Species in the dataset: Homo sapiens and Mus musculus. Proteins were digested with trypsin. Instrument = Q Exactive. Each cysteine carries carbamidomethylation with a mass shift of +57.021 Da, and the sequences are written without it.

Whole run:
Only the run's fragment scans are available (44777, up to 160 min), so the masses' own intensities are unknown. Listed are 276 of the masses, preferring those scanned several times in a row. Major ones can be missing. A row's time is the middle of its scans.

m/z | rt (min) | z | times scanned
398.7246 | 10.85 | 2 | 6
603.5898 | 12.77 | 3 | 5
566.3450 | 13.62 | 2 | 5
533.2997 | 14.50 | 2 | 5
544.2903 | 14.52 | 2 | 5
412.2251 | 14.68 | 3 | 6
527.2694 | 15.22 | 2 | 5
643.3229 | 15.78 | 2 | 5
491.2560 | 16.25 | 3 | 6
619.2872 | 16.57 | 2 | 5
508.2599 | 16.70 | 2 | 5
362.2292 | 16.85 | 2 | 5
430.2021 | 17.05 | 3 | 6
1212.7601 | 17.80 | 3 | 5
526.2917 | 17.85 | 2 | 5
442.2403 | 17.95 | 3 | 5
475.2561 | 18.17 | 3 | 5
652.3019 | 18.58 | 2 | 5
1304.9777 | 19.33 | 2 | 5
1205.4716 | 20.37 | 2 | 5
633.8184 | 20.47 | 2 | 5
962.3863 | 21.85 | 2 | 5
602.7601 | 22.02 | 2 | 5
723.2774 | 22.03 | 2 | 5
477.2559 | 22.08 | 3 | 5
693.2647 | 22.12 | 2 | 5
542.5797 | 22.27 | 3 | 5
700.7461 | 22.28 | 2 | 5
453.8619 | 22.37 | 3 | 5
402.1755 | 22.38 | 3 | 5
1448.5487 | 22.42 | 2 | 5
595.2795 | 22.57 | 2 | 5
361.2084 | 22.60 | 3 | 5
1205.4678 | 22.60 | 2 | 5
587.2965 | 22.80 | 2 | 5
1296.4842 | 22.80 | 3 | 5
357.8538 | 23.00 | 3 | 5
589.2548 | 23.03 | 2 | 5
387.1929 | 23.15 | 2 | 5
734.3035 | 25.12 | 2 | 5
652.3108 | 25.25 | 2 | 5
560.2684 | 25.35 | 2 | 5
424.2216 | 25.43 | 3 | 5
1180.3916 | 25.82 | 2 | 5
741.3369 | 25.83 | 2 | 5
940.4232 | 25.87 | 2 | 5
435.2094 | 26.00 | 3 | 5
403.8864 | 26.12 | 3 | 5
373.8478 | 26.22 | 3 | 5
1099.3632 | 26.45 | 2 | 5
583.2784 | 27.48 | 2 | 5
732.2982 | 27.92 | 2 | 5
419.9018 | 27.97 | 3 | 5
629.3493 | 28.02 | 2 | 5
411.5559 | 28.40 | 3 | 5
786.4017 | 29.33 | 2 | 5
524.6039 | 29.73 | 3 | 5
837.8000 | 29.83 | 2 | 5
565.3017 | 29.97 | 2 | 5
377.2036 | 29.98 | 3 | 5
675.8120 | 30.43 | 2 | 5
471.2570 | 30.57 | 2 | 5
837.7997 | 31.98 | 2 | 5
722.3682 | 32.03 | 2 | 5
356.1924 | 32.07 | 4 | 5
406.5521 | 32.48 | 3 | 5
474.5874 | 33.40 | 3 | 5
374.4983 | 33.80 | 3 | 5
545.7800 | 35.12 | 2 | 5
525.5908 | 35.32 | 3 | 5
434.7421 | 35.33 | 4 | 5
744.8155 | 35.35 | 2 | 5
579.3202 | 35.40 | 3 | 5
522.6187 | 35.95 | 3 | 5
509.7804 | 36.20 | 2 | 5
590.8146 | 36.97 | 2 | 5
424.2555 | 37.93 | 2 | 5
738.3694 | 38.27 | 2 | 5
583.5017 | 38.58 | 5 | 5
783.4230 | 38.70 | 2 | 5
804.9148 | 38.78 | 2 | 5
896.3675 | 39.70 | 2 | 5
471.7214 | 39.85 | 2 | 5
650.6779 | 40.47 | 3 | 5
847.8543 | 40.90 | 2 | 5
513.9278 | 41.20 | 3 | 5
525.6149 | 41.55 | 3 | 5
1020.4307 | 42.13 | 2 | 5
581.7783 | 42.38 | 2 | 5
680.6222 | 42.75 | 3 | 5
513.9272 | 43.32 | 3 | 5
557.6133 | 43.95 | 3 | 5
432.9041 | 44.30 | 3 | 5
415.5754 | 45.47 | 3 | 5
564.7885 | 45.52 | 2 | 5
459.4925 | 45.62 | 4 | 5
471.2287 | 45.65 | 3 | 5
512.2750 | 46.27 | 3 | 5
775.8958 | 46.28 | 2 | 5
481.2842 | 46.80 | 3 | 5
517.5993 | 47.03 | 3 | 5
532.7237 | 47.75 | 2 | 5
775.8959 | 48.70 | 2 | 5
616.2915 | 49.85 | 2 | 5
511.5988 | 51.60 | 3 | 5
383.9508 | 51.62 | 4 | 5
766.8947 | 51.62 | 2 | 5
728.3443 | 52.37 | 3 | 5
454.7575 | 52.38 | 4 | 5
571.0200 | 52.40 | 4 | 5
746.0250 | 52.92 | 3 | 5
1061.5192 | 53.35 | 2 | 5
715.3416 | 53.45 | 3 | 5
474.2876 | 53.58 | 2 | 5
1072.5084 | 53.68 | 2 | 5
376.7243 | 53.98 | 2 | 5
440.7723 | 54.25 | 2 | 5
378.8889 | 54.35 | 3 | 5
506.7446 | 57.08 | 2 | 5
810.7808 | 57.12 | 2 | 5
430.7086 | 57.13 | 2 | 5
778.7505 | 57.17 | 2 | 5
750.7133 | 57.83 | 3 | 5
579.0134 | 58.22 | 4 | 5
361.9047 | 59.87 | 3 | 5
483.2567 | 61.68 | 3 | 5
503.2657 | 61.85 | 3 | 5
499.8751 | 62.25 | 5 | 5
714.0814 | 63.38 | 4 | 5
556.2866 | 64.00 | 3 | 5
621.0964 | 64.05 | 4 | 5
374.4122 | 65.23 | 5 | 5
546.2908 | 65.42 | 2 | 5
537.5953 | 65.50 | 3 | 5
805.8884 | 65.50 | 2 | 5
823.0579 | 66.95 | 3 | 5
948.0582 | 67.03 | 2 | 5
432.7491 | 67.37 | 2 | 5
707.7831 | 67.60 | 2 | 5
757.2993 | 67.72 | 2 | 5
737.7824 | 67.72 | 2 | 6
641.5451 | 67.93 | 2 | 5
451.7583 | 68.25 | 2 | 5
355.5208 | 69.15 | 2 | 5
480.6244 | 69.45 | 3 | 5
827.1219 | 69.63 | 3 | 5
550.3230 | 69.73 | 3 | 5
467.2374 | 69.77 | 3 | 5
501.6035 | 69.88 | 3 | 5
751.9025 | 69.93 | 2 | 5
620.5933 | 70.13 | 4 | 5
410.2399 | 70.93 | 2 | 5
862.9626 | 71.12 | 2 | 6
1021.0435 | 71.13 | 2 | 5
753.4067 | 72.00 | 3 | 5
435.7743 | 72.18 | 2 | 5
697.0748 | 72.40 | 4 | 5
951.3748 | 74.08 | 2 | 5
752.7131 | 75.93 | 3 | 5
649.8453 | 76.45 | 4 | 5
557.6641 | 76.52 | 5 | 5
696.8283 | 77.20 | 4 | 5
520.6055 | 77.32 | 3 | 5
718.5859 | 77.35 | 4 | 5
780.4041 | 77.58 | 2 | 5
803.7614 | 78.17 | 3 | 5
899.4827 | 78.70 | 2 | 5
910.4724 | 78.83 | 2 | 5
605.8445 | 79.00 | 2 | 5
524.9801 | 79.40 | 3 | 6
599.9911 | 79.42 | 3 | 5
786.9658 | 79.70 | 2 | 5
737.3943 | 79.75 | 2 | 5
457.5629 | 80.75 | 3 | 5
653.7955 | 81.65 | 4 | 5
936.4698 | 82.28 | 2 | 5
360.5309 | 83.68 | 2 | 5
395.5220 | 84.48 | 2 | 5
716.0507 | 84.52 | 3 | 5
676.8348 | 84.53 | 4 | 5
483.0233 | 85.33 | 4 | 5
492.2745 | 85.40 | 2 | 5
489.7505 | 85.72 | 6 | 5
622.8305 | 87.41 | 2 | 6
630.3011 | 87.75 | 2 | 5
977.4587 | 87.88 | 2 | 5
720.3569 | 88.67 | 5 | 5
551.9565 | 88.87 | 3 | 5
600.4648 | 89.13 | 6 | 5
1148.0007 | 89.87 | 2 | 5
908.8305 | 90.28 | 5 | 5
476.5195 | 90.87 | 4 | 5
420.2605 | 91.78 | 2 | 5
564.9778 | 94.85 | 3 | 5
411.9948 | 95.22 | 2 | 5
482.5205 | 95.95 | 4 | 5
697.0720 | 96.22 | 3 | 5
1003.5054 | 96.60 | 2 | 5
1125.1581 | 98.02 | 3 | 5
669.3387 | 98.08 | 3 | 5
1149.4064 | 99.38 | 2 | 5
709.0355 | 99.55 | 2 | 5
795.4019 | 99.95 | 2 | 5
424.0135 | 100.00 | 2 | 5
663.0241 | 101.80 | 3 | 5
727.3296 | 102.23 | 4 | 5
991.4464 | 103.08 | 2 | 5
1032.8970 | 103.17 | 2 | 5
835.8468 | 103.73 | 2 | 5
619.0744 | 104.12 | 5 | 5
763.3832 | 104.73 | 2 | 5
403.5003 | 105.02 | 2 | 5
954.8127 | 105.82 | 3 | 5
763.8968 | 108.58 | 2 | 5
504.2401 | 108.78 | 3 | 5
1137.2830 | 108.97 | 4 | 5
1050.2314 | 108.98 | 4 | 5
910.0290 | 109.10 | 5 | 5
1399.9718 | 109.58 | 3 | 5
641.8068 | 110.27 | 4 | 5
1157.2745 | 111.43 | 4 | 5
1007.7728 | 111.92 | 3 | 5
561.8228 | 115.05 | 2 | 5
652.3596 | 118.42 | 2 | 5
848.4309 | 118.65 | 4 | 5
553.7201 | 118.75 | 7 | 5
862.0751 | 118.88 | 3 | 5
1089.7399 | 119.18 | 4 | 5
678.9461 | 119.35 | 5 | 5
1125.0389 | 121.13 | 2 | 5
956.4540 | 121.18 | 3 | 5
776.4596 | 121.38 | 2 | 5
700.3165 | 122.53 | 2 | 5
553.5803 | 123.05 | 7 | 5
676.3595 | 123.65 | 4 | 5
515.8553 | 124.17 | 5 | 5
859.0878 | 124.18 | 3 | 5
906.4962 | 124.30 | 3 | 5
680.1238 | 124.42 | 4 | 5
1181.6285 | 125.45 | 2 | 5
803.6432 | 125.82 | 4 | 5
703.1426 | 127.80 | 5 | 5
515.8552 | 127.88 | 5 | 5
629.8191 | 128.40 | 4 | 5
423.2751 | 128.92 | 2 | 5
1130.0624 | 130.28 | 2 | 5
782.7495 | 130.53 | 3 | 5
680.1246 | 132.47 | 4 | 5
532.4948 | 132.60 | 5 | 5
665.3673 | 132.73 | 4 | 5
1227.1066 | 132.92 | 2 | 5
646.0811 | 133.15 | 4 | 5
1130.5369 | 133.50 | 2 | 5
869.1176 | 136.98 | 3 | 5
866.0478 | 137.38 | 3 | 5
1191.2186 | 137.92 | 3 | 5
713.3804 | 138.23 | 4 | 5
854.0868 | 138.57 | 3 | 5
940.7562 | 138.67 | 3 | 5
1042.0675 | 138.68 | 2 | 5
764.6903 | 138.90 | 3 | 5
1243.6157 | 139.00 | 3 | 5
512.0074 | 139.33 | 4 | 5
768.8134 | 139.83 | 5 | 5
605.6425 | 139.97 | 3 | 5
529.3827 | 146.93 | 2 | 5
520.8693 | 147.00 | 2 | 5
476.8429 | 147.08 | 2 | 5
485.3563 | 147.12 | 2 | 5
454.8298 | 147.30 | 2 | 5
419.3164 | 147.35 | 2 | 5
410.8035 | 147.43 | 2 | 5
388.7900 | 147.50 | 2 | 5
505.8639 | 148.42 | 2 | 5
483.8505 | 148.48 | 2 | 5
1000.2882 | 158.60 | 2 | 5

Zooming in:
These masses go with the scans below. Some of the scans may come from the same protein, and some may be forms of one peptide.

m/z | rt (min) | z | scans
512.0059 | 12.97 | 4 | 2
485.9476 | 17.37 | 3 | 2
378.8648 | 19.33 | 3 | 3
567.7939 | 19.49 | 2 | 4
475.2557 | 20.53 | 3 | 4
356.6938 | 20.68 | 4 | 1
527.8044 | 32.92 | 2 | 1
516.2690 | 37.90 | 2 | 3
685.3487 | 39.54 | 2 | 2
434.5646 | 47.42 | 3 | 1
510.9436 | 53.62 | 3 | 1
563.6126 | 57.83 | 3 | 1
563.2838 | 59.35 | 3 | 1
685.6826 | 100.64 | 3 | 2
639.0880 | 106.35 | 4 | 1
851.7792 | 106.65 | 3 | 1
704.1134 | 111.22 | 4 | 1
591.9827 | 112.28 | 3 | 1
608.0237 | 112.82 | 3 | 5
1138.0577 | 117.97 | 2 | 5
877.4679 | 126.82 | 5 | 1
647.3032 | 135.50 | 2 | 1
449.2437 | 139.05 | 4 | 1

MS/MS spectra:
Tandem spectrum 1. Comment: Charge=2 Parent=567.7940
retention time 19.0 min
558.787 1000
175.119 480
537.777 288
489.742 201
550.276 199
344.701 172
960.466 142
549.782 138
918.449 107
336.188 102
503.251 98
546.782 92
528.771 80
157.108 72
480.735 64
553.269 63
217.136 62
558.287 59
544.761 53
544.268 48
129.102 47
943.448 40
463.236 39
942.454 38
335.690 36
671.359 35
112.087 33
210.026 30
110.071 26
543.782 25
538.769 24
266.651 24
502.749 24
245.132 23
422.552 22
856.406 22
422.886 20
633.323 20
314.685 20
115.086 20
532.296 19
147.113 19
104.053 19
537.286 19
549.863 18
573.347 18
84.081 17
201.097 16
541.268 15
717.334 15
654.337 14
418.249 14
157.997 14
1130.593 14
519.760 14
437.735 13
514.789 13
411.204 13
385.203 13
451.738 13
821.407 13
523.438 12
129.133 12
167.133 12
Rank 1: MISDRNSRR
ID confidence: good
Annotated peaks:
m/z 558.787: precursor-H2O++
m/z 175.119: y1
m/z 344.701: y5++
m/z 960.466: b8
m/z 336.188: y5-NH3++
m/z 157.108: y1-H2O
m/z 480.735: b8++
m/z 217.136: a2
m/z 943.448: b8-NH3
m/z 942.454: b8-H2O
m/z 112.087: immonium R-NH3
m/z 266.651: y4++
m/z 245.132: b2
m/z 532.296: y4
m/z 104.053: immonium M
m/z 717.334: b6
m/z 418.249: y3

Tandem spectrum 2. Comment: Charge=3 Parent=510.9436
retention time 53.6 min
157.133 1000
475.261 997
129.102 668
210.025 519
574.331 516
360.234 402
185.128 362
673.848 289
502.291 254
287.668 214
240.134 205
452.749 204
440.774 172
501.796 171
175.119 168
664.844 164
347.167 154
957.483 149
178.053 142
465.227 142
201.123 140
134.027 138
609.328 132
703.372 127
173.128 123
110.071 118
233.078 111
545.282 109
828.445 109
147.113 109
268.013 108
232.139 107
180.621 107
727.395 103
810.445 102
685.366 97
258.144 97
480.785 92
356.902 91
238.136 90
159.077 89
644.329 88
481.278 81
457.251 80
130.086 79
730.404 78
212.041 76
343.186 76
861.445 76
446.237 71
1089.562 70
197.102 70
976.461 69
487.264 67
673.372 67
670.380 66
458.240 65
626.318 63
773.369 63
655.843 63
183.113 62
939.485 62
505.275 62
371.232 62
Rank 1: ALEKLDGTEVN(+0.98)GRK
ID confidence: firm
Annotated peaks:
m/z 157.133: a2
m/z 475.261: y4
m/z 129.102: y1-H2O
m/z 574.331: y5
m/z 360.234: y3
m/z 185.128: b2
m/z 673.848: y12++
m/z 287.668: y5++
m/z 240.134: int(EK-H2O)
m/z 664.844: y12-H2O++
m/z 957.483: b9
m/z 609.328: y11++
m/z 703.372: y6
m/z 545.282: y10++
m/z 828.445: b8
m/z 147.113: y1
m/z 180.621: y3++
m/z 727.395: b7
m/z 810.445: b8-H2O
m/z 685.366: y6-H2O
m/z 258.144: int(EK)
m/z 238.136: y4++
m/z 159.077: int(GT)
m/z 457.251: y4-H2O
m/z 130.086: y1-NH3
m/z 730.404: y13++
m/z 343.186: y6-H2O++
m/z 861.445: y8
m/z 1089.562: y10
m/z 976.461: y9
m/z 487.264: y13+++
m/z 670.380: b6
m/z 458.240: y4-NH3
m/z 939.485: b9-H2O
m/z 505.275: precursor-NH3+++

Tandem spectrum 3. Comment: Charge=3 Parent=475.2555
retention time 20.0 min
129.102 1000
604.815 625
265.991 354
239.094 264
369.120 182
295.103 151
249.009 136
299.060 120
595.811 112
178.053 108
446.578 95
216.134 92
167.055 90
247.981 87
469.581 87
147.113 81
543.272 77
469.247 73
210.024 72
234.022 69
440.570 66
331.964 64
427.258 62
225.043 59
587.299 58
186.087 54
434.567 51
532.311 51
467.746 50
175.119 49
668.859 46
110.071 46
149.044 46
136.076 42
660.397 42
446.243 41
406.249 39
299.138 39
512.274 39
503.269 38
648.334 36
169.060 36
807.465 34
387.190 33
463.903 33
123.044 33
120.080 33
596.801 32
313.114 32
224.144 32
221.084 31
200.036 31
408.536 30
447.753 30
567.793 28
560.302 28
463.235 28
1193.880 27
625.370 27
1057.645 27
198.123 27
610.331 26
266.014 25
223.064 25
Rank 1: SKGQESFKKQEK
ID confidence: firm
Annotated peaks:
m/z 129.102: y1-H2O
m/z 604.815: y10++
m/z 595.811: y10-H2O++
m/z 216.134: b2
m/z 469.581: precursor-NH3+++
m/z 147.113: y1
m/z 469.247: precursor-H2O+++
m/z 532.311: y4
m/z 668.859: y11++
m/z 660.397: y5
m/z 446.243: y11+++
m/z 512.274: y8++
m/z 503.269: y8-H2O++
m/z 807.465: y6
m/z 387.190: y3-NH3
m/z 120.080: immonium F
m/z 447.753: y7++
m/z 567.793: y9-NH3++
m/z 198.123: b2-H2O

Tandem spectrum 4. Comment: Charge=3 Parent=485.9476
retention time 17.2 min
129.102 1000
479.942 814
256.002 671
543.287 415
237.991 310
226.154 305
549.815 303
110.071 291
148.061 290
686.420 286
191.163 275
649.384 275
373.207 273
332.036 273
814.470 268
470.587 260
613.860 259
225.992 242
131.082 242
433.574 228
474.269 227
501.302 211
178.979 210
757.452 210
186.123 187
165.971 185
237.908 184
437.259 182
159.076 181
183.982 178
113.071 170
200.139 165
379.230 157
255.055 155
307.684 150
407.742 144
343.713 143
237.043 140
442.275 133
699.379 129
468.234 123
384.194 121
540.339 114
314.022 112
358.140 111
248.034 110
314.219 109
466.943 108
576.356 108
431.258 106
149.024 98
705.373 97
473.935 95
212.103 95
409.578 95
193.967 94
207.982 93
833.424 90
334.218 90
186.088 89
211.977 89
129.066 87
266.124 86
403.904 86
Rank 1: GTAKANVGAGKKPKE
ID confidence: firm
Annotated peaks:
m/z 479.942: precursor-H2O+++
m/z 543.287: b6
m/z 549.815: y11++
m/z 148.061: y1
m/z 686.420: y6
m/z 649.384: y13++
m/z 373.207: y3
m/z 814.470: y8
m/z 613.860: y12++
m/z 131.082: a2
m/z 501.302: y4
m/z 757.452: y7
m/z 159.076: b2
m/z 379.230: y7++
m/z 407.742: y8++
m/z 343.713: y6++
m/z 699.379: b8
m/z 314.219: int(GKK)
m/z 466.943: y14+++
m/z 212.103: b3-H2O
m/z 409.578: y12+++
m/z 186.088: int(GAG)

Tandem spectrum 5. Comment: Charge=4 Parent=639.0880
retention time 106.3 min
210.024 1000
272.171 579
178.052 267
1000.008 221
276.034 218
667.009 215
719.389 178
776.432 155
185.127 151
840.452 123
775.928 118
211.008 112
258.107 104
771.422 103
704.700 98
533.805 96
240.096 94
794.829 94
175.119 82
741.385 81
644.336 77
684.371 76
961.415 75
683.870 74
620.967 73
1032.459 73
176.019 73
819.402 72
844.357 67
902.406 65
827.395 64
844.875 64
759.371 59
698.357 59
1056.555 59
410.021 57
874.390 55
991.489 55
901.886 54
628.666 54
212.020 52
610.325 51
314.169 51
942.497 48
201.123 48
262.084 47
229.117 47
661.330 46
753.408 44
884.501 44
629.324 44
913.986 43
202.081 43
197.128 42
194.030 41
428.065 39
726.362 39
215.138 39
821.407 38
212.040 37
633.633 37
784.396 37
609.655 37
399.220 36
Rank 1: ALEQLN(+0.98)GFELAGRPMKVGHVTER
ID confidence: good
Annotated peaks:
m/z 1000.008: y18++
m/z 667.009: y18+++
m/z 719.389: y13++
m/z 776.432: y14++ isotope
m/z 185.127: b2
m/z 840.452: y15++
m/z 775.928: y14++
m/z 704.700: y19+++
m/z 175.119: y1
m/z 684.371: y12++ isotope
m/z 683.870: y12++
m/z 698.357: y6
m/z 1056.555: y9
m/z 991.489: y18-NH3++
m/z 628.666: y17+++
m/z 314.169: b3
m/z 942.497: y17++
m/z 913.986: y16++
m/z 609.655: y16+++
m/z 399.220: y7++

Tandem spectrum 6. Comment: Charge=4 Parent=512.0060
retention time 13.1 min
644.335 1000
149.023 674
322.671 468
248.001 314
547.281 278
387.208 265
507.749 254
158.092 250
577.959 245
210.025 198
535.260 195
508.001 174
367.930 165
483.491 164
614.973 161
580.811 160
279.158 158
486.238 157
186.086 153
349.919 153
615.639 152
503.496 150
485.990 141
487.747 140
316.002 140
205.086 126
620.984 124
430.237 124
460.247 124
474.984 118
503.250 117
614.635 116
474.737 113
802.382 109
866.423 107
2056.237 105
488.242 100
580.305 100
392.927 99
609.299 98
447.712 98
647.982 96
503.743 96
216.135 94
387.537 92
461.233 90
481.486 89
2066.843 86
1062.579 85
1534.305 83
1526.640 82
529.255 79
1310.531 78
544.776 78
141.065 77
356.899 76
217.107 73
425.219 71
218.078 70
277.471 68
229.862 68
Rank 1: NAQKSNQN(+0.98)GKDSKPSSTPR
ID confidence: fair
Competing matches: NAQKSN(+0.98)QNGKDSKPSSTPR [speculative]
Annotated peaks for the first candidate:
m/z 644.335: y6
m/z 322.671: y6++
m/z 547.281: y5
m/z 387.208: y11+++
m/z 507.749: precursor-NH3++++
m/z 158.092: a2
m/z 577.959: y16+++
m/z 535.260: y15+++
m/z 508.001: precursor-NH3++++ isotope
m/z 483.491: y18++++
m/z 186.086: b2
m/z 487.747: y9++
m/z 430.237: y8++
m/z 460.247: y4
m/z 802.382: y15++
m/z 866.423: y16++
m/z 580.305: y11++
m/z 216.135: int(KS)
m/z 529.255: b15+++
m/z 425.219: b4-NH3

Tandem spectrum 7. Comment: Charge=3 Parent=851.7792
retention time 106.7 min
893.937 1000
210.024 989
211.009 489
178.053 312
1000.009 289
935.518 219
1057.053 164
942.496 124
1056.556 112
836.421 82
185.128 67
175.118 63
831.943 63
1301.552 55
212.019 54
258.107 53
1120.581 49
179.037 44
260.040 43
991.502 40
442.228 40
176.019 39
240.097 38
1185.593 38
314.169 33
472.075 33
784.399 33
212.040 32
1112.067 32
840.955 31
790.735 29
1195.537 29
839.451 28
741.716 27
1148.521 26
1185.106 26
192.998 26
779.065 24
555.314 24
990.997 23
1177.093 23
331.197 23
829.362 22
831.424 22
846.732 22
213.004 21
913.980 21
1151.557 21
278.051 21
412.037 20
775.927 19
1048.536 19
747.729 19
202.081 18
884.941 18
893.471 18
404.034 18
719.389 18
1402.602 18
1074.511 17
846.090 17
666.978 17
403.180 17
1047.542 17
The same neutral mass as scan 5, in a different charge state and at about the same time. Recurring here: that scan's b3, y1, y9, y13++, y14++, y16++, y17++ and y18++.
Rank 1: ALEQLN(+0.98)GFELAGRPMKVGHVTER
ID confidence: good
Annotated peaks:
m/z 1000.009: y18++
m/z 942.496: y17++
m/z 1056.556: y9
m/z 185.128: b2
m/z 175.118: y1
m/z 831.943: y15-NH3++
m/z 1120.581: y20++
m/z 991.502: y18-NH3++
m/z 442.228: b4
m/z 314.169: b3
m/z 1112.067: y20-NH3++
m/z 1185.106: y21++
m/z 555.314: b5
m/z 990.997: y18-H2O++
m/z 913.980: y16++
m/z 775.927: y14++
m/z 719.389: y13++
m/z 846.090: precursor-NH3+++
m/z 1047.542: y19-H2O++

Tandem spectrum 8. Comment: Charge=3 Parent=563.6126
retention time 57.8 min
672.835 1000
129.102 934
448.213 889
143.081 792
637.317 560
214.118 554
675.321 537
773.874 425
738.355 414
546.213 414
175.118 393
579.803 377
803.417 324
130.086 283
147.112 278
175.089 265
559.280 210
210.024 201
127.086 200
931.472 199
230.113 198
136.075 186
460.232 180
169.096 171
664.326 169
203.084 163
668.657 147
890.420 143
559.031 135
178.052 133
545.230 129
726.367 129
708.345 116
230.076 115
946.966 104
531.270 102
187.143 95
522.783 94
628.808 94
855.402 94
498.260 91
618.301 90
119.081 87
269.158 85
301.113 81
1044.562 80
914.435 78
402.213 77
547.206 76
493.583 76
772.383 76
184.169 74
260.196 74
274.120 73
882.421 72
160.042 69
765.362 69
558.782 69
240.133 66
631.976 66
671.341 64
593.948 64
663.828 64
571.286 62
Rank 1: AAAMAN(+0.98)NLQKGSAGPMR
ID confidence: good
Competing matches: AAAMANN(+0.98)LQKGSAGPMR [speculative]
Annotated peaks for the first candidate:
m/z 672.835: y13++
m/z 143.081: b2
m/z 637.317: y12++
m/z 214.118: b3
m/z 675.321: y7
m/z 773.874: y15++
m/z 738.355: y14++
m/z 175.118: y1
m/z 579.803: y11++
m/z 803.417: y8
m/z 175.089: int(AM-CO)
m/z 931.472: y9
m/z 460.232: y4
m/z 664.326: y13-NH3++
m/z 203.084: int(AM)
m/z 230.076: int(N(+0.98)N)
m/z 531.270: y5
m/z 522.783: y10++
m/z 628.808: y12-NH3++
m/z 618.301: y6
m/z 301.113: int(AN(+0.98)N)
m/z 1044.562: y10
m/z 402.213: y8++
m/z 274.120: int(AAM)
m/z 765.362: y15-NH3++
m/z 663.828: y13-H2O++
m/z 571.286: y11-NH3++

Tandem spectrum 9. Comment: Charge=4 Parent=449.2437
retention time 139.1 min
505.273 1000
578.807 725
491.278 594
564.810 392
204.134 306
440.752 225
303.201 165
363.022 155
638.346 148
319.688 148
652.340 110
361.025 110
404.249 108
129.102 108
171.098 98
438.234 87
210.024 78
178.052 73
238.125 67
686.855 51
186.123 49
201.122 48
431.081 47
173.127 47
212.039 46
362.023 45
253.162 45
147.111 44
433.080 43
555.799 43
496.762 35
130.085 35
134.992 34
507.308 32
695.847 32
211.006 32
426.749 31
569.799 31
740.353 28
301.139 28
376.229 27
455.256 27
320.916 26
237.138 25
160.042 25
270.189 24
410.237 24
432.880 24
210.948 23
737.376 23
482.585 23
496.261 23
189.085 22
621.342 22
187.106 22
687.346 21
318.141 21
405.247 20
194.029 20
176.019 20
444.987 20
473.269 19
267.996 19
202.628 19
Rank 1: IRPRDLEEFFSTVGK
ID confidence: firm
Annotated peaks:
m/z 505.273: b8++
m/z 578.807: b9++
m/z 491.278: y5
m/z 204.134: y2
m/z 440.752: b7++
m/z 303.201: y3
m/z 638.346: y6
m/z 319.688: b5++
m/z 652.340: b10++
m/z 404.249: y4
m/z 129.102: y1-H2O
m/z 686.855: b11-H2O++
m/z 186.123: y2-H2O
m/z 201.122: int(TV)
m/z 173.127: int(TV-CO)
m/z 253.162: b2-NH3
m/z 147.111: y1
m/z 496.762: b8-NH3++
m/z 130.085: y1-NH3
m/z 569.799: b9-H2O++
m/z 740.353: int(PRDLEE)
m/z 376.229: b6++
m/z 237.138: y5-H2O++
m/z 270.189: b2
m/z 737.376: b12-H2O++
m/z 496.261: b8-H2O++
m/z 189.085: int(ST)
m/z 621.342: b5-NH3
m/z 187.106: y2-NH3
m/z 687.346: b11-NH3++
m/z 444.987: precursor-NH3++++
m/z 473.269: y5-H2O
m/z 202.628: y4++

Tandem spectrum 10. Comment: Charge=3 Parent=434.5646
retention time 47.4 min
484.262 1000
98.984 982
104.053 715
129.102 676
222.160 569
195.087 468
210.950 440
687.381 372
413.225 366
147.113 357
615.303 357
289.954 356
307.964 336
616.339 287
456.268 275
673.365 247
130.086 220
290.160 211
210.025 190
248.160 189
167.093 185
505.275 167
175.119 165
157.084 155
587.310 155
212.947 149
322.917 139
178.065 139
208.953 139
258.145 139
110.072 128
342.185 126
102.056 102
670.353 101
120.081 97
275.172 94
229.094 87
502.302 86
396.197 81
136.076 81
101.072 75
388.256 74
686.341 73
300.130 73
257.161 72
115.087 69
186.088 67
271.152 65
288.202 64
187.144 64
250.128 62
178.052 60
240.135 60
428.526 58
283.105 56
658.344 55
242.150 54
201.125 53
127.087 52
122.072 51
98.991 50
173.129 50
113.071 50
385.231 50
Rank 1: NRAAAMANNLQK
ID confidence: firm
Annotated peaks:
m/z 484.262: b5
m/z 104.053: immonium M
m/z 129.102: y1-H2O
m/z 687.381: y6
m/z 413.225: b4
m/z 147.113: y1
m/z 615.303: b6
m/z 616.339: y5
m/z 456.268: a5
m/z 130.086: y1-NH3
m/z 587.310: a6
m/z 258.145: y2-NH3
m/z 342.185: b3
m/z 670.353: y6-NH3
m/z 275.172: y2
m/z 502.302: y4
m/z 396.197: b4-NH3
m/z 101.072: immonium Q
m/z 388.256: y3
m/z 686.341: b7
m/z 300.130: int(ANN)
m/z 257.161: y2-H2O
m/z 271.152: b2
m/z 658.344: a7
m/z 385.231: a4

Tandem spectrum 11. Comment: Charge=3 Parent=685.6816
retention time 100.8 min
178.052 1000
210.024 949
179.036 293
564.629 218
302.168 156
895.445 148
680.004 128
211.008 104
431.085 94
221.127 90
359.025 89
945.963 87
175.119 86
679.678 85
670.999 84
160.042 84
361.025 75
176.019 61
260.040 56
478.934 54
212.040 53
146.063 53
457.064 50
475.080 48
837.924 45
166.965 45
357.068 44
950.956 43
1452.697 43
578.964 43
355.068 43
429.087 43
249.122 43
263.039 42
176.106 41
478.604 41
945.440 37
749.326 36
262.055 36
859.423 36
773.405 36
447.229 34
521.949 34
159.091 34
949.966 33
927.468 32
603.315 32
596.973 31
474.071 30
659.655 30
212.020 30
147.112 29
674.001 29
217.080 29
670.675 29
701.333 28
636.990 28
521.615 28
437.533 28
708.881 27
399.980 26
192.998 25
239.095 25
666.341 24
Rank 1: FTDEESRVFLLDRGNTR
ID confidence: good
Annotated peaks:
m/z 564.629: y14+++
m/z 302.168: y5++
m/z 895.445: y15-NH3++
m/z 680.004: precursor-NH3+++
m/z 221.127: a2
m/z 945.963: y16-NH3++
m/z 175.119: y1
m/z 679.678: precursor-H2O+++
m/z 837.924: y14-NH3++
m/z 1452.697: b12
m/z 249.122: b2
m/z 773.405: y13-NH3++
m/z 447.229: y4
m/z 701.333: y6-NH3
m/z 708.881: y12-NH3++

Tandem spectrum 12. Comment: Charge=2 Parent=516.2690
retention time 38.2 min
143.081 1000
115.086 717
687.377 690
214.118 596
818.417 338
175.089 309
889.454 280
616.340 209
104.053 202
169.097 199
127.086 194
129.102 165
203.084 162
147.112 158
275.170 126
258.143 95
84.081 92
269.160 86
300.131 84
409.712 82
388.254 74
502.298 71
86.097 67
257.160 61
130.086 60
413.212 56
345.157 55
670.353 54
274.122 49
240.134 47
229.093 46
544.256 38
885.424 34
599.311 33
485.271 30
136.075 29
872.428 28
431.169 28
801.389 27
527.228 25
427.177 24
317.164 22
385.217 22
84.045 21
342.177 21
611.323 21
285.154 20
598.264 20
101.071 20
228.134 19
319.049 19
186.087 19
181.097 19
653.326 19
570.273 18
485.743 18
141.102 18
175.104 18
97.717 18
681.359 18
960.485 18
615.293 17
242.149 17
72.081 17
Relative to scan 10, the neutral mass is about 270.15 Da lighter. Recurring here: that scan's y1, y2, y3, y4, y5 and y6. Moved by the same mass: that scan's b4 to 143.081 (b2 here), b5 to 214.118 (b3 here), b6 to 345.157 (b4 here).
Rank 1: AAAMANNLQK
ID confidence: firm
Annotated peaks:
m/z 143.081: b2
m/z 115.086: a2
m/z 687.377: y6
m/z 214.118: b3
m/z 818.417: y7
m/z 175.089: int(AM-CO)
m/z 889.454: y8
m/z 616.340: y5
m/z 104.053: immonium M
m/z 129.102: y1-H2O
m/z 203.084: int(AM)
m/z 147.112: y1
m/z 275.170: y2
m/z 258.143: y2-NH3
m/z 84.081: immonium K-NH3
m/z 300.131: int(ANN)
m/z 409.712: y7++
m/z 388.254: y3
m/z 502.298: y4
m/z 86.097: immonium L/I
m/z 257.160: y2-H2O
m/z 130.086: y1-NH3
m/z 413.212: int(ANNL)
m/z 345.157: b4
m/z 670.353: y6-NH3
m/z 274.122: int(AAM)
m/z 229.093: int(NN)
m/z 885.424: b9
m/z 599.311: y5-NH3
m/z 485.271: y4-NH3
m/z 872.428: y8-NH3
m/z 431.169: int(MANN)
m/z 801.389: y7-NH3
m/z 317.164: a4
m/z 84.045: immonium Q-NH3
m/z 342.177: int(NNL)
m/z 101.071: immonium Q
m/z 228.134: int(NL)
m/z 186.087: int(AN)
m/z 960.485: y9
m/z 242.149: int(LQ)

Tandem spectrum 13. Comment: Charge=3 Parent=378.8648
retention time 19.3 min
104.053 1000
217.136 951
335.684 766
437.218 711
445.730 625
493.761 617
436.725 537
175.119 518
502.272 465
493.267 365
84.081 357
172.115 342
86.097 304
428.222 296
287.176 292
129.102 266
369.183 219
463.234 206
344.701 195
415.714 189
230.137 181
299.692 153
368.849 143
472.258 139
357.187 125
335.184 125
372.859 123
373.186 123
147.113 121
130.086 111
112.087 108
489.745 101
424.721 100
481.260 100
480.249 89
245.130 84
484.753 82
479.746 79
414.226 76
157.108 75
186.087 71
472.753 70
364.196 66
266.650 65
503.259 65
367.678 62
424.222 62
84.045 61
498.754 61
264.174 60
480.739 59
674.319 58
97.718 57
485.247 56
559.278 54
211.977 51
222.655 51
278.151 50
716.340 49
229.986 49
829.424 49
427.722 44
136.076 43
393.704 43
Same neutral mass as scan 1, at another charge and at about the same time. Recurring here: that scan's b2, b8++, y1, y4++ and y5++.
Rank 1: MISDRNSRR
ID confidence: firm
Annotated peaks:
m/z 104.053: immonium M
m/z 217.136: a2
m/z 437.218: y7-NH3++
m/z 445.730: y7++
m/z 493.761: y8-NH3++
m/z 436.725: y7-H2O++
m/z 175.119: y1
m/z 502.272: y8++
m/z 493.267: y8-H2O++
m/z 86.097: immonium L/I
m/z 344.701: y5++
m/z 335.184: y8+++
m/z 372.859: precursor-H2O+++
m/z 373.186: precursor-NH3+++
m/z 112.087: immonium R-NH3
m/z 245.130: b2
m/z 157.108: y1-H2O
m/z 266.650: y4++
m/z 480.739: b8++
m/z 393.704: y6-NH3++

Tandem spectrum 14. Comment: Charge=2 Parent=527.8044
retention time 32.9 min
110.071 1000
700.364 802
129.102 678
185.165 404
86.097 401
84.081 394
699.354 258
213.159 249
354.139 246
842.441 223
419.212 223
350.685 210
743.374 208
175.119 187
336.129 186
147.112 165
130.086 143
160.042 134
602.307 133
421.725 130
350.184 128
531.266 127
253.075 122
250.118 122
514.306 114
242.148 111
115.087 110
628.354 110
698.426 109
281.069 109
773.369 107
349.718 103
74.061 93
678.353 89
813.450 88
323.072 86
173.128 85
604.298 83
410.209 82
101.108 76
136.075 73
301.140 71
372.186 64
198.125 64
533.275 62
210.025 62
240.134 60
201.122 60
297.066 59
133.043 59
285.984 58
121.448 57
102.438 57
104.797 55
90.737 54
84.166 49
Rank 1: VLVDNPKNR
ID confidence: firm
Annotated peaks:
m/z 185.165: a2
m/z 86.097: immonium L/I
m/z 84.081: immonium K-NH3
m/z 213.159: b2
m/z 842.441: y7
m/z 743.374: y6
m/z 175.119: y1
m/z 421.725: y7++
m/z 514.306: y4
m/z 628.354: y5
m/z 101.108: immonium K
m/z 372.186: y6++

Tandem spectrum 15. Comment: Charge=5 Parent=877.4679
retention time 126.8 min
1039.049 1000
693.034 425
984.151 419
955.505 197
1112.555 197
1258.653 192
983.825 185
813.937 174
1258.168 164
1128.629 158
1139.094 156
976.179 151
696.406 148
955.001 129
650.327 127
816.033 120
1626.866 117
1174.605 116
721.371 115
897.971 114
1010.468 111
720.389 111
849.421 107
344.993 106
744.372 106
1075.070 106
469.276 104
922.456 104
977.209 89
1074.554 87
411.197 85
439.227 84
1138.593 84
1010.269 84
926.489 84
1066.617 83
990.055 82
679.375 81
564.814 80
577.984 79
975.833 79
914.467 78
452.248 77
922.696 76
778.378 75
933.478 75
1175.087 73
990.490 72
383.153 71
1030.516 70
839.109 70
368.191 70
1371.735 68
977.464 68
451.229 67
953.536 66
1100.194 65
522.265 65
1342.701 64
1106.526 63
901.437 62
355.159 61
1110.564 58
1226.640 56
Rank 1: no confident match

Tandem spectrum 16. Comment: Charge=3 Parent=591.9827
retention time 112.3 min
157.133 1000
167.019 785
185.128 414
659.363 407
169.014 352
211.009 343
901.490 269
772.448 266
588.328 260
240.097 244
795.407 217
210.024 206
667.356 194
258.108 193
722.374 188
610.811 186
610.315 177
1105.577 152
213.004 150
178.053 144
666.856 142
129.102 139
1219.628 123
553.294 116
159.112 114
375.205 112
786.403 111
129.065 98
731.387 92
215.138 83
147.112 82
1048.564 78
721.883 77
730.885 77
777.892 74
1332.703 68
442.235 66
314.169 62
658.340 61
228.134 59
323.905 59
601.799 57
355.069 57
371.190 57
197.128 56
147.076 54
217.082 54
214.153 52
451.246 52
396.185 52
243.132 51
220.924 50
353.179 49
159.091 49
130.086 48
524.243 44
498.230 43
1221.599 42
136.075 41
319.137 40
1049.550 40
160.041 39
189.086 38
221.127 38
Compared with scan 7, this peptide measures about 779.39 Da lighter. Shared peaks include scan 7's b2 and b3. Moved by the same mass, divided by the ion's charge: scan 7's y18++ to 610.315 (y11++ here), y20++ to 730.885 (y13++ here), y21++ to 795.407 (y14++ here).
Rank 1: ALEQLNGFELAGRPMK
ID confidence: firm
Annotated peaks:
m/z 157.133: a2
m/z 185.128: b2
m/z 659.363: y6
m/z 901.490: y8
m/z 772.448: y7
m/z 588.328: y5
m/z 240.097: int(EQ-H2O)
m/z 795.407: y14++
m/z 667.356: y12++ isotope
m/z 258.108: int(EQ)
m/z 722.374: y13-NH3++
m/z 610.315: y11++
m/z 1105.577: y10
m/z 666.856: y12++
m/z 129.102: y1-H2O
m/z 1219.628: y11
m/z 553.294: y10++
m/z 375.205: y3
m/z 786.403: y14-H2O++
m/z 129.065: int(AG)
m/z 731.387: y13++ isotope
m/z 215.138: int(LE-CO)
m/z 147.112: y1
m/z 1048.564: y9
m/z 721.883: y13-H2O++
m/z 730.885: y13++
m/z 1332.703: y12
m/z 314.169: b3
m/z 658.340: y12-NH3++
m/z 228.134: int(LN)
m/z 601.799: y11-NH3++
m/z 371.190: int(LEQ)
m/z 451.246: y8++
m/z 243.132: int(LE)
m/z 353.179: int(LEQ-H2O)
m/z 130.086: y1-NH3
m/z 319.137: int(NGF)

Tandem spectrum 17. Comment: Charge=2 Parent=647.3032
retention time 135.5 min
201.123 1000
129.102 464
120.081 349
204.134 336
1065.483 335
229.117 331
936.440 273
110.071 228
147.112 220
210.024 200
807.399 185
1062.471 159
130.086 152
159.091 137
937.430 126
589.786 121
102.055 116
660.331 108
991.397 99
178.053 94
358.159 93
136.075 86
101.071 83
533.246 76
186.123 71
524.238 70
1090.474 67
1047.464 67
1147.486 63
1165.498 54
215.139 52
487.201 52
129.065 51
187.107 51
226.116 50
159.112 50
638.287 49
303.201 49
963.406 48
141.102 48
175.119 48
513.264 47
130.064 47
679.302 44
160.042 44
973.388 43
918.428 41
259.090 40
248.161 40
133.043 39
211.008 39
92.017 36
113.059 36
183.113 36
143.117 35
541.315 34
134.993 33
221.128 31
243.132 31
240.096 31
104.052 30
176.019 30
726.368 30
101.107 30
Rank 1: unknown

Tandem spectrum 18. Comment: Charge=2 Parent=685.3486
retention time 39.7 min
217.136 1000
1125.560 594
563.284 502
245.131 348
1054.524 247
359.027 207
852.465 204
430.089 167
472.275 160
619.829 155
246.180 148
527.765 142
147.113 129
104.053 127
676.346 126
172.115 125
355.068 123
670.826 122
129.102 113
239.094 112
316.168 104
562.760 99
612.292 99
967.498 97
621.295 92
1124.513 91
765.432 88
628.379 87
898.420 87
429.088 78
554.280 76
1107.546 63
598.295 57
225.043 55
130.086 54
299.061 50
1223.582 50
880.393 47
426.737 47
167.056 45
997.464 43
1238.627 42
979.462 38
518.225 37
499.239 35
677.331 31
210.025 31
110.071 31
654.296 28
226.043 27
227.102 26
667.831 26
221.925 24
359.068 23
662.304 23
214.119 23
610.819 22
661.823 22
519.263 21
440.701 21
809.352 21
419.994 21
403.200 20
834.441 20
Rank 1: MIASDSHRPEVK
ID confidence: firm
Annotated peaks:
m/z 217.136: a2
m/z 1125.560: y10
m/z 563.284: y10++
m/z 245.131: b2
m/z 1054.524: y9
m/z 852.465: y7
m/z 472.275: y4
m/z 619.829: y11++
m/z 246.180: y2
m/z 527.765: y9++
m/z 147.113: y1
m/z 104.053: immonium M
m/z 676.346: precursor-H2O++
m/z 129.102: y1-H2O
m/z 316.168: b3
m/z 562.760: b10++
m/z 612.292: b11++
m/z 967.498: y8
m/z 1124.513: b10
m/z 765.432: y6
m/z 628.379: y5
m/z 898.420: b8
m/z 554.280: y10-H2O++
m/z 1107.546: y10-H2O
m/z 130.086: y1-NH3
m/z 1223.582: b11
m/z 426.737: y7++
m/z 518.225: b5
m/z 110.071: immonium H
m/z 227.102: int(PE)
m/z 610.819: y11-H2O++
m/z 403.200: b4

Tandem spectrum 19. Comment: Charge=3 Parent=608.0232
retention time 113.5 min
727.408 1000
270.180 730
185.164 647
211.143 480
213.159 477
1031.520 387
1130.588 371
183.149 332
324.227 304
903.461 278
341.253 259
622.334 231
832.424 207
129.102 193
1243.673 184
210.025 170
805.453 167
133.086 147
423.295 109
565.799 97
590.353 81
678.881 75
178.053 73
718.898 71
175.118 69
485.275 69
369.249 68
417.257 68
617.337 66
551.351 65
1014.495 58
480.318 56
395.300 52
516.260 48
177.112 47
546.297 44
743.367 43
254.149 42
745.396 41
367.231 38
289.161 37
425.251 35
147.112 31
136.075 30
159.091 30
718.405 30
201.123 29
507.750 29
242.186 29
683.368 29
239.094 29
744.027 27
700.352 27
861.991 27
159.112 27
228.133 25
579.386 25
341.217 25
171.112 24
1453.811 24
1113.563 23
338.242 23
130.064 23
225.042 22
Rank 1: VLGVPIIVQASQAEKNR
ID confidence: firm
Annotated peaks:
m/z 727.408: y13++
m/z 270.180: b3
m/z 185.164: a2
m/z 211.143: int(PI)
m/z 213.159: b2
m/z 1031.520: y9
m/z 1130.588: y10
m/z 183.149: int(PI-CO)
m/z 324.227: int(PII)
m/z 903.461: y8
m/z 341.253: a4
m/z 622.334: y11++
m/z 832.424: y7
m/z 1243.673: y11
m/z 805.453: y15++
m/z 423.295: int(VPII)
m/z 565.799: y10++
m/z 678.881: y12++
m/z 718.898: y13-NH3++
m/z 175.118: y1
m/z 369.249: b4
m/z 417.257: y3
m/z 617.337: y5
m/z 551.351: int(PIIVQ)
m/z 1014.495: y9-NH3
m/z 516.260: y9++
m/z 546.297: y4
m/z 254.149: int(GVP)
m/z 745.396: y6
m/z 367.231: int(LGVP)
m/z 289.161: y2
m/z 718.405: y13-H2O++
m/z 507.750: y9-NH3++
m/z 242.186: a3
m/z 861.991: y16++
m/z 228.133: int(VQ)
m/z 579.386: b6
m/z 341.217: int(IVQ)
m/z 171.112: int(LG)
m/z 1453.811: y13
m/z 1113.563: y10-NH3

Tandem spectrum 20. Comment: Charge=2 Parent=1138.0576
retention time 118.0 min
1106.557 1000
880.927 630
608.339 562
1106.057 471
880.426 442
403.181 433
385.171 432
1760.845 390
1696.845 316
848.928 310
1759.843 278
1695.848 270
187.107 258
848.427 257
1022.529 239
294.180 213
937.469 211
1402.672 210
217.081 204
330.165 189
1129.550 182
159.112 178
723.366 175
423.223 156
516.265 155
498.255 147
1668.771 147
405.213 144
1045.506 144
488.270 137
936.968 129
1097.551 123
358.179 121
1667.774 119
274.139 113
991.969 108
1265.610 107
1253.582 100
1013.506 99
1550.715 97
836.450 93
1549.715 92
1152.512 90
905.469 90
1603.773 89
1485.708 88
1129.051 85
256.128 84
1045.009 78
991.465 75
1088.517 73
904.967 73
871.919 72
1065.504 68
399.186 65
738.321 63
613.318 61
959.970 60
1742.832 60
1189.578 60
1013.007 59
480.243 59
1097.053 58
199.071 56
Rank 1: not identified

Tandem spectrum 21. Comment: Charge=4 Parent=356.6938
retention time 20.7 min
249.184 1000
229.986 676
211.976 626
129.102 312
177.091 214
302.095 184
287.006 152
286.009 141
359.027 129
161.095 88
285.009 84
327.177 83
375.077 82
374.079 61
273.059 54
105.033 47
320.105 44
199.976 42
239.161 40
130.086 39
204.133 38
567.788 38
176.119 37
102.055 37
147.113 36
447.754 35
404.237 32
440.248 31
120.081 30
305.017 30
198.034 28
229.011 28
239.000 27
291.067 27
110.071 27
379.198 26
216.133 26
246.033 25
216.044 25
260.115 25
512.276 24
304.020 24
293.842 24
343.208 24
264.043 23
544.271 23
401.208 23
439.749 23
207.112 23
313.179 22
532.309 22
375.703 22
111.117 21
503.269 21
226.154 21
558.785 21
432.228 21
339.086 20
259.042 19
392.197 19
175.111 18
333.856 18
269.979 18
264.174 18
Same neutral mass as scan 3, in a different charge state. Recurring here: scan 3's b2, y1, y4, y7++ and y8++.
Rank 1: SKGQESFKKQEK
ID confidence: good
Annotated peaks:
m/z 129.102: y1-H2O
m/z 130.086: y1-NH3
m/z 567.788: y9-NH3++
m/z 102.055: immonium E
m/z 147.113: y1
m/z 447.754: y7++
m/z 404.237: y6++
m/z 120.081: immonium F
m/z 216.133: b2
m/z 512.276: y8++
m/z 532.309: y4
m/z 503.269: y8-H2O++

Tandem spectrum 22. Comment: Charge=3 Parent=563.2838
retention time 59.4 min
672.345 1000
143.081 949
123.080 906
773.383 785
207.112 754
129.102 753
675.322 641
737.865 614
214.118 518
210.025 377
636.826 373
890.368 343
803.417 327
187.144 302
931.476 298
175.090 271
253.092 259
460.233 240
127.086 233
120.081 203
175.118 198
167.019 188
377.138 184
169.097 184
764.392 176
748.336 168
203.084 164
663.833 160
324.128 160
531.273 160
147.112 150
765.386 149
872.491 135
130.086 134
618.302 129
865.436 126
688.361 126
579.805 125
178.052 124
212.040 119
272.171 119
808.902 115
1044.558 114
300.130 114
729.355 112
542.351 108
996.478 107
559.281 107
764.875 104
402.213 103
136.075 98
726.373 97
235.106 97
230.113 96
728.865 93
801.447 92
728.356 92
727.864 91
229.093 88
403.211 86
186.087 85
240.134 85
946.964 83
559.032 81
Against scan 8, the neutral mass is about 0.99 Da lighter. Recurring here: that scan's y5, y6, y7, y8, y8++, y9, y10 and y11++. Moved by the same mass, divided by the ion's charge: that scan's y12++ to 636.826, y13++ to 672.345, y14++ to 737.865, y15++ to 773.383.
Rank 1: AAAMANNLQKGSAGPMR
ID confidence: firm
Annotated peaks:
m/z 672.345: y13++
m/z 143.081: b2
m/z 773.383: y15++
m/z 675.322: y7
m/z 737.865: y14++
m/z 214.118: b3
m/z 636.826: y12++
m/z 803.417: y8
m/z 931.476: y9
m/z 175.090: int(AM-CO)
m/z 460.233: y4
m/z 175.118: y1
m/z 203.084: int(AM)
m/z 663.833: y13-NH3++
m/z 531.273: y5
m/z 618.302: y6
m/z 579.805: y11++
m/z 808.902: y16++
m/z 1044.558: y10
m/z 300.130: int(ANN)
m/z 729.355: y14-NH3++
m/z 764.875: y15-NH3++
m/z 402.213: y8++
m/z 728.865: y14-H2O++
m/z 229.093: int(NN)
m/z 403.211: y3
m/z 186.087: int(AN)

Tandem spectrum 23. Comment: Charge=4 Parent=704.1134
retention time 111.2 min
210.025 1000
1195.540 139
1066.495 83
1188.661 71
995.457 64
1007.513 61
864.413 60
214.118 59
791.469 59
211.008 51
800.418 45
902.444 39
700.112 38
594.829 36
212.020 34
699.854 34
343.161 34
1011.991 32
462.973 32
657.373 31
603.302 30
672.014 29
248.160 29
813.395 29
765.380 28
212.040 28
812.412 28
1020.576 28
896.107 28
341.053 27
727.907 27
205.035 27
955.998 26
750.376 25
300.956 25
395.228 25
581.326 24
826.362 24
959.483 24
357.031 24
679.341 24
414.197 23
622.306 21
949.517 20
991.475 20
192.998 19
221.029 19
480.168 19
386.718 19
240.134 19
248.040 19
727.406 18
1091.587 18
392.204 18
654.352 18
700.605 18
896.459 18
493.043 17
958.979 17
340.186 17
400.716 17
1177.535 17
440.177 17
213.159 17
Rank 1: KGTGKEQAPLEMSMHPAASAPLSVFTK
ID confidence: good
Annotated peaks:
m/z 1188.661: y12
m/z 1007.513: y19++
m/z 791.469: y7
m/z 800.418: b8
m/z 902.444: y17++
m/z 594.829: y12++
m/z 699.854: precursor-NH3++++
m/z 1011.991: b20++
m/z 672.014: y19+++
m/z 248.160: y2
m/z 813.395: b15++
m/z 1020.576: y10
m/z 395.228: y3
m/z 581.326: y5
m/z 959.483: y18++ isotope
m/z 679.341: b13++
m/z 622.306: b18+++
m/z 949.517: y9
m/z 240.134: int(PAA)
m/z 392.204: b8-NH3++
m/z 654.352: y13-H2O++
m/z 958.979: y18++
m/z 340.186: int(PLE)
m/z 400.716: b8++

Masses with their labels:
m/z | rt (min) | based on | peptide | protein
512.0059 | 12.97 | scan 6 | NAQKSNQN(+0.98)GKDSKPSSTPR (site uncertain) | NPM1
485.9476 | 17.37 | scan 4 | GTAKANVGAGKKPKE | RPS24
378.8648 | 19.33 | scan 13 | MISDRNSRR | RBM39
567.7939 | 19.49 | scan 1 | MISDRNSRR | RBM39
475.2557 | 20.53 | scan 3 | SKGQESFKKQEK | NPM1
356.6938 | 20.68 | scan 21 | SKGQESFKKQEK | NPM1
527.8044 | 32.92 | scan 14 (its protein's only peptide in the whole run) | VLVDNPKNR | ITGB4 (rests on one peptide)
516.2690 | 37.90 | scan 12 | AAAMANNLQK | RBM39
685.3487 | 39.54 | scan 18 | MIASDSHRPEVK | BCLAF1
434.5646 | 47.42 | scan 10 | NRAAAMANNLQK | RBM39
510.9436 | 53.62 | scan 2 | ALEKLDGTEVN(+0.98)GRK | SRSF4
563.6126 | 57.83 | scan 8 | AAAMAN(+0.98)NLQKGSAGPMR (site uncertain) | RBM39
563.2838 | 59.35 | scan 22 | AAAMANNLQKGSAGPMR | RBM39
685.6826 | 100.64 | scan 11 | FTDEESRVFLLDRGNTR | BCLAF1
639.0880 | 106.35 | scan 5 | ALEQLN(+0.98)GFELAGRPMKVGHVTER | RBM39
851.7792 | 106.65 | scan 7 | ALEQLN(+0.98)GFELAGRPMKVGHVTER | RBM39
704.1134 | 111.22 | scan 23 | KGTGKEQAPLEMSMHPAASAPLSVFTK | TAF2
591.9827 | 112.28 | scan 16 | ALEQLNGFELAGRPMK | RBM39
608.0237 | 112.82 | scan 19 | VLGVPIIVQASQAEKNR | RBM39
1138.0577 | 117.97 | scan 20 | unknown | -
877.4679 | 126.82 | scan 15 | unknown | -
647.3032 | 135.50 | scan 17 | unknown | -
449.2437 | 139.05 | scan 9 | IRPRDLEEFFSTVGK | RBM39

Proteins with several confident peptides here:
- Scans 1, 5, 7, 8, 9, 10, 12, 13, 16, 19 and 22: 8 peptides of RNA-binding protein 39 (RBM39, Q14498, Homo sapiens). These scans cover residues 164-178, 184-192, 218-251 and 307-329 of its 530 residues.
- Scans 3, 6 and 21: 2 peptides of Nucleophosmin (NPM1, P06748, Homo sapiens). These scans cover residues 203-233 of its 294 residues.
- Scans 11 and 18: 2 peptides of Bcl-2-associated transcription factor 1 (BCLAF1, Q9NYF8, Homo sapiens). These scans cover residues 340-356 and 537-548 of its 920 residues.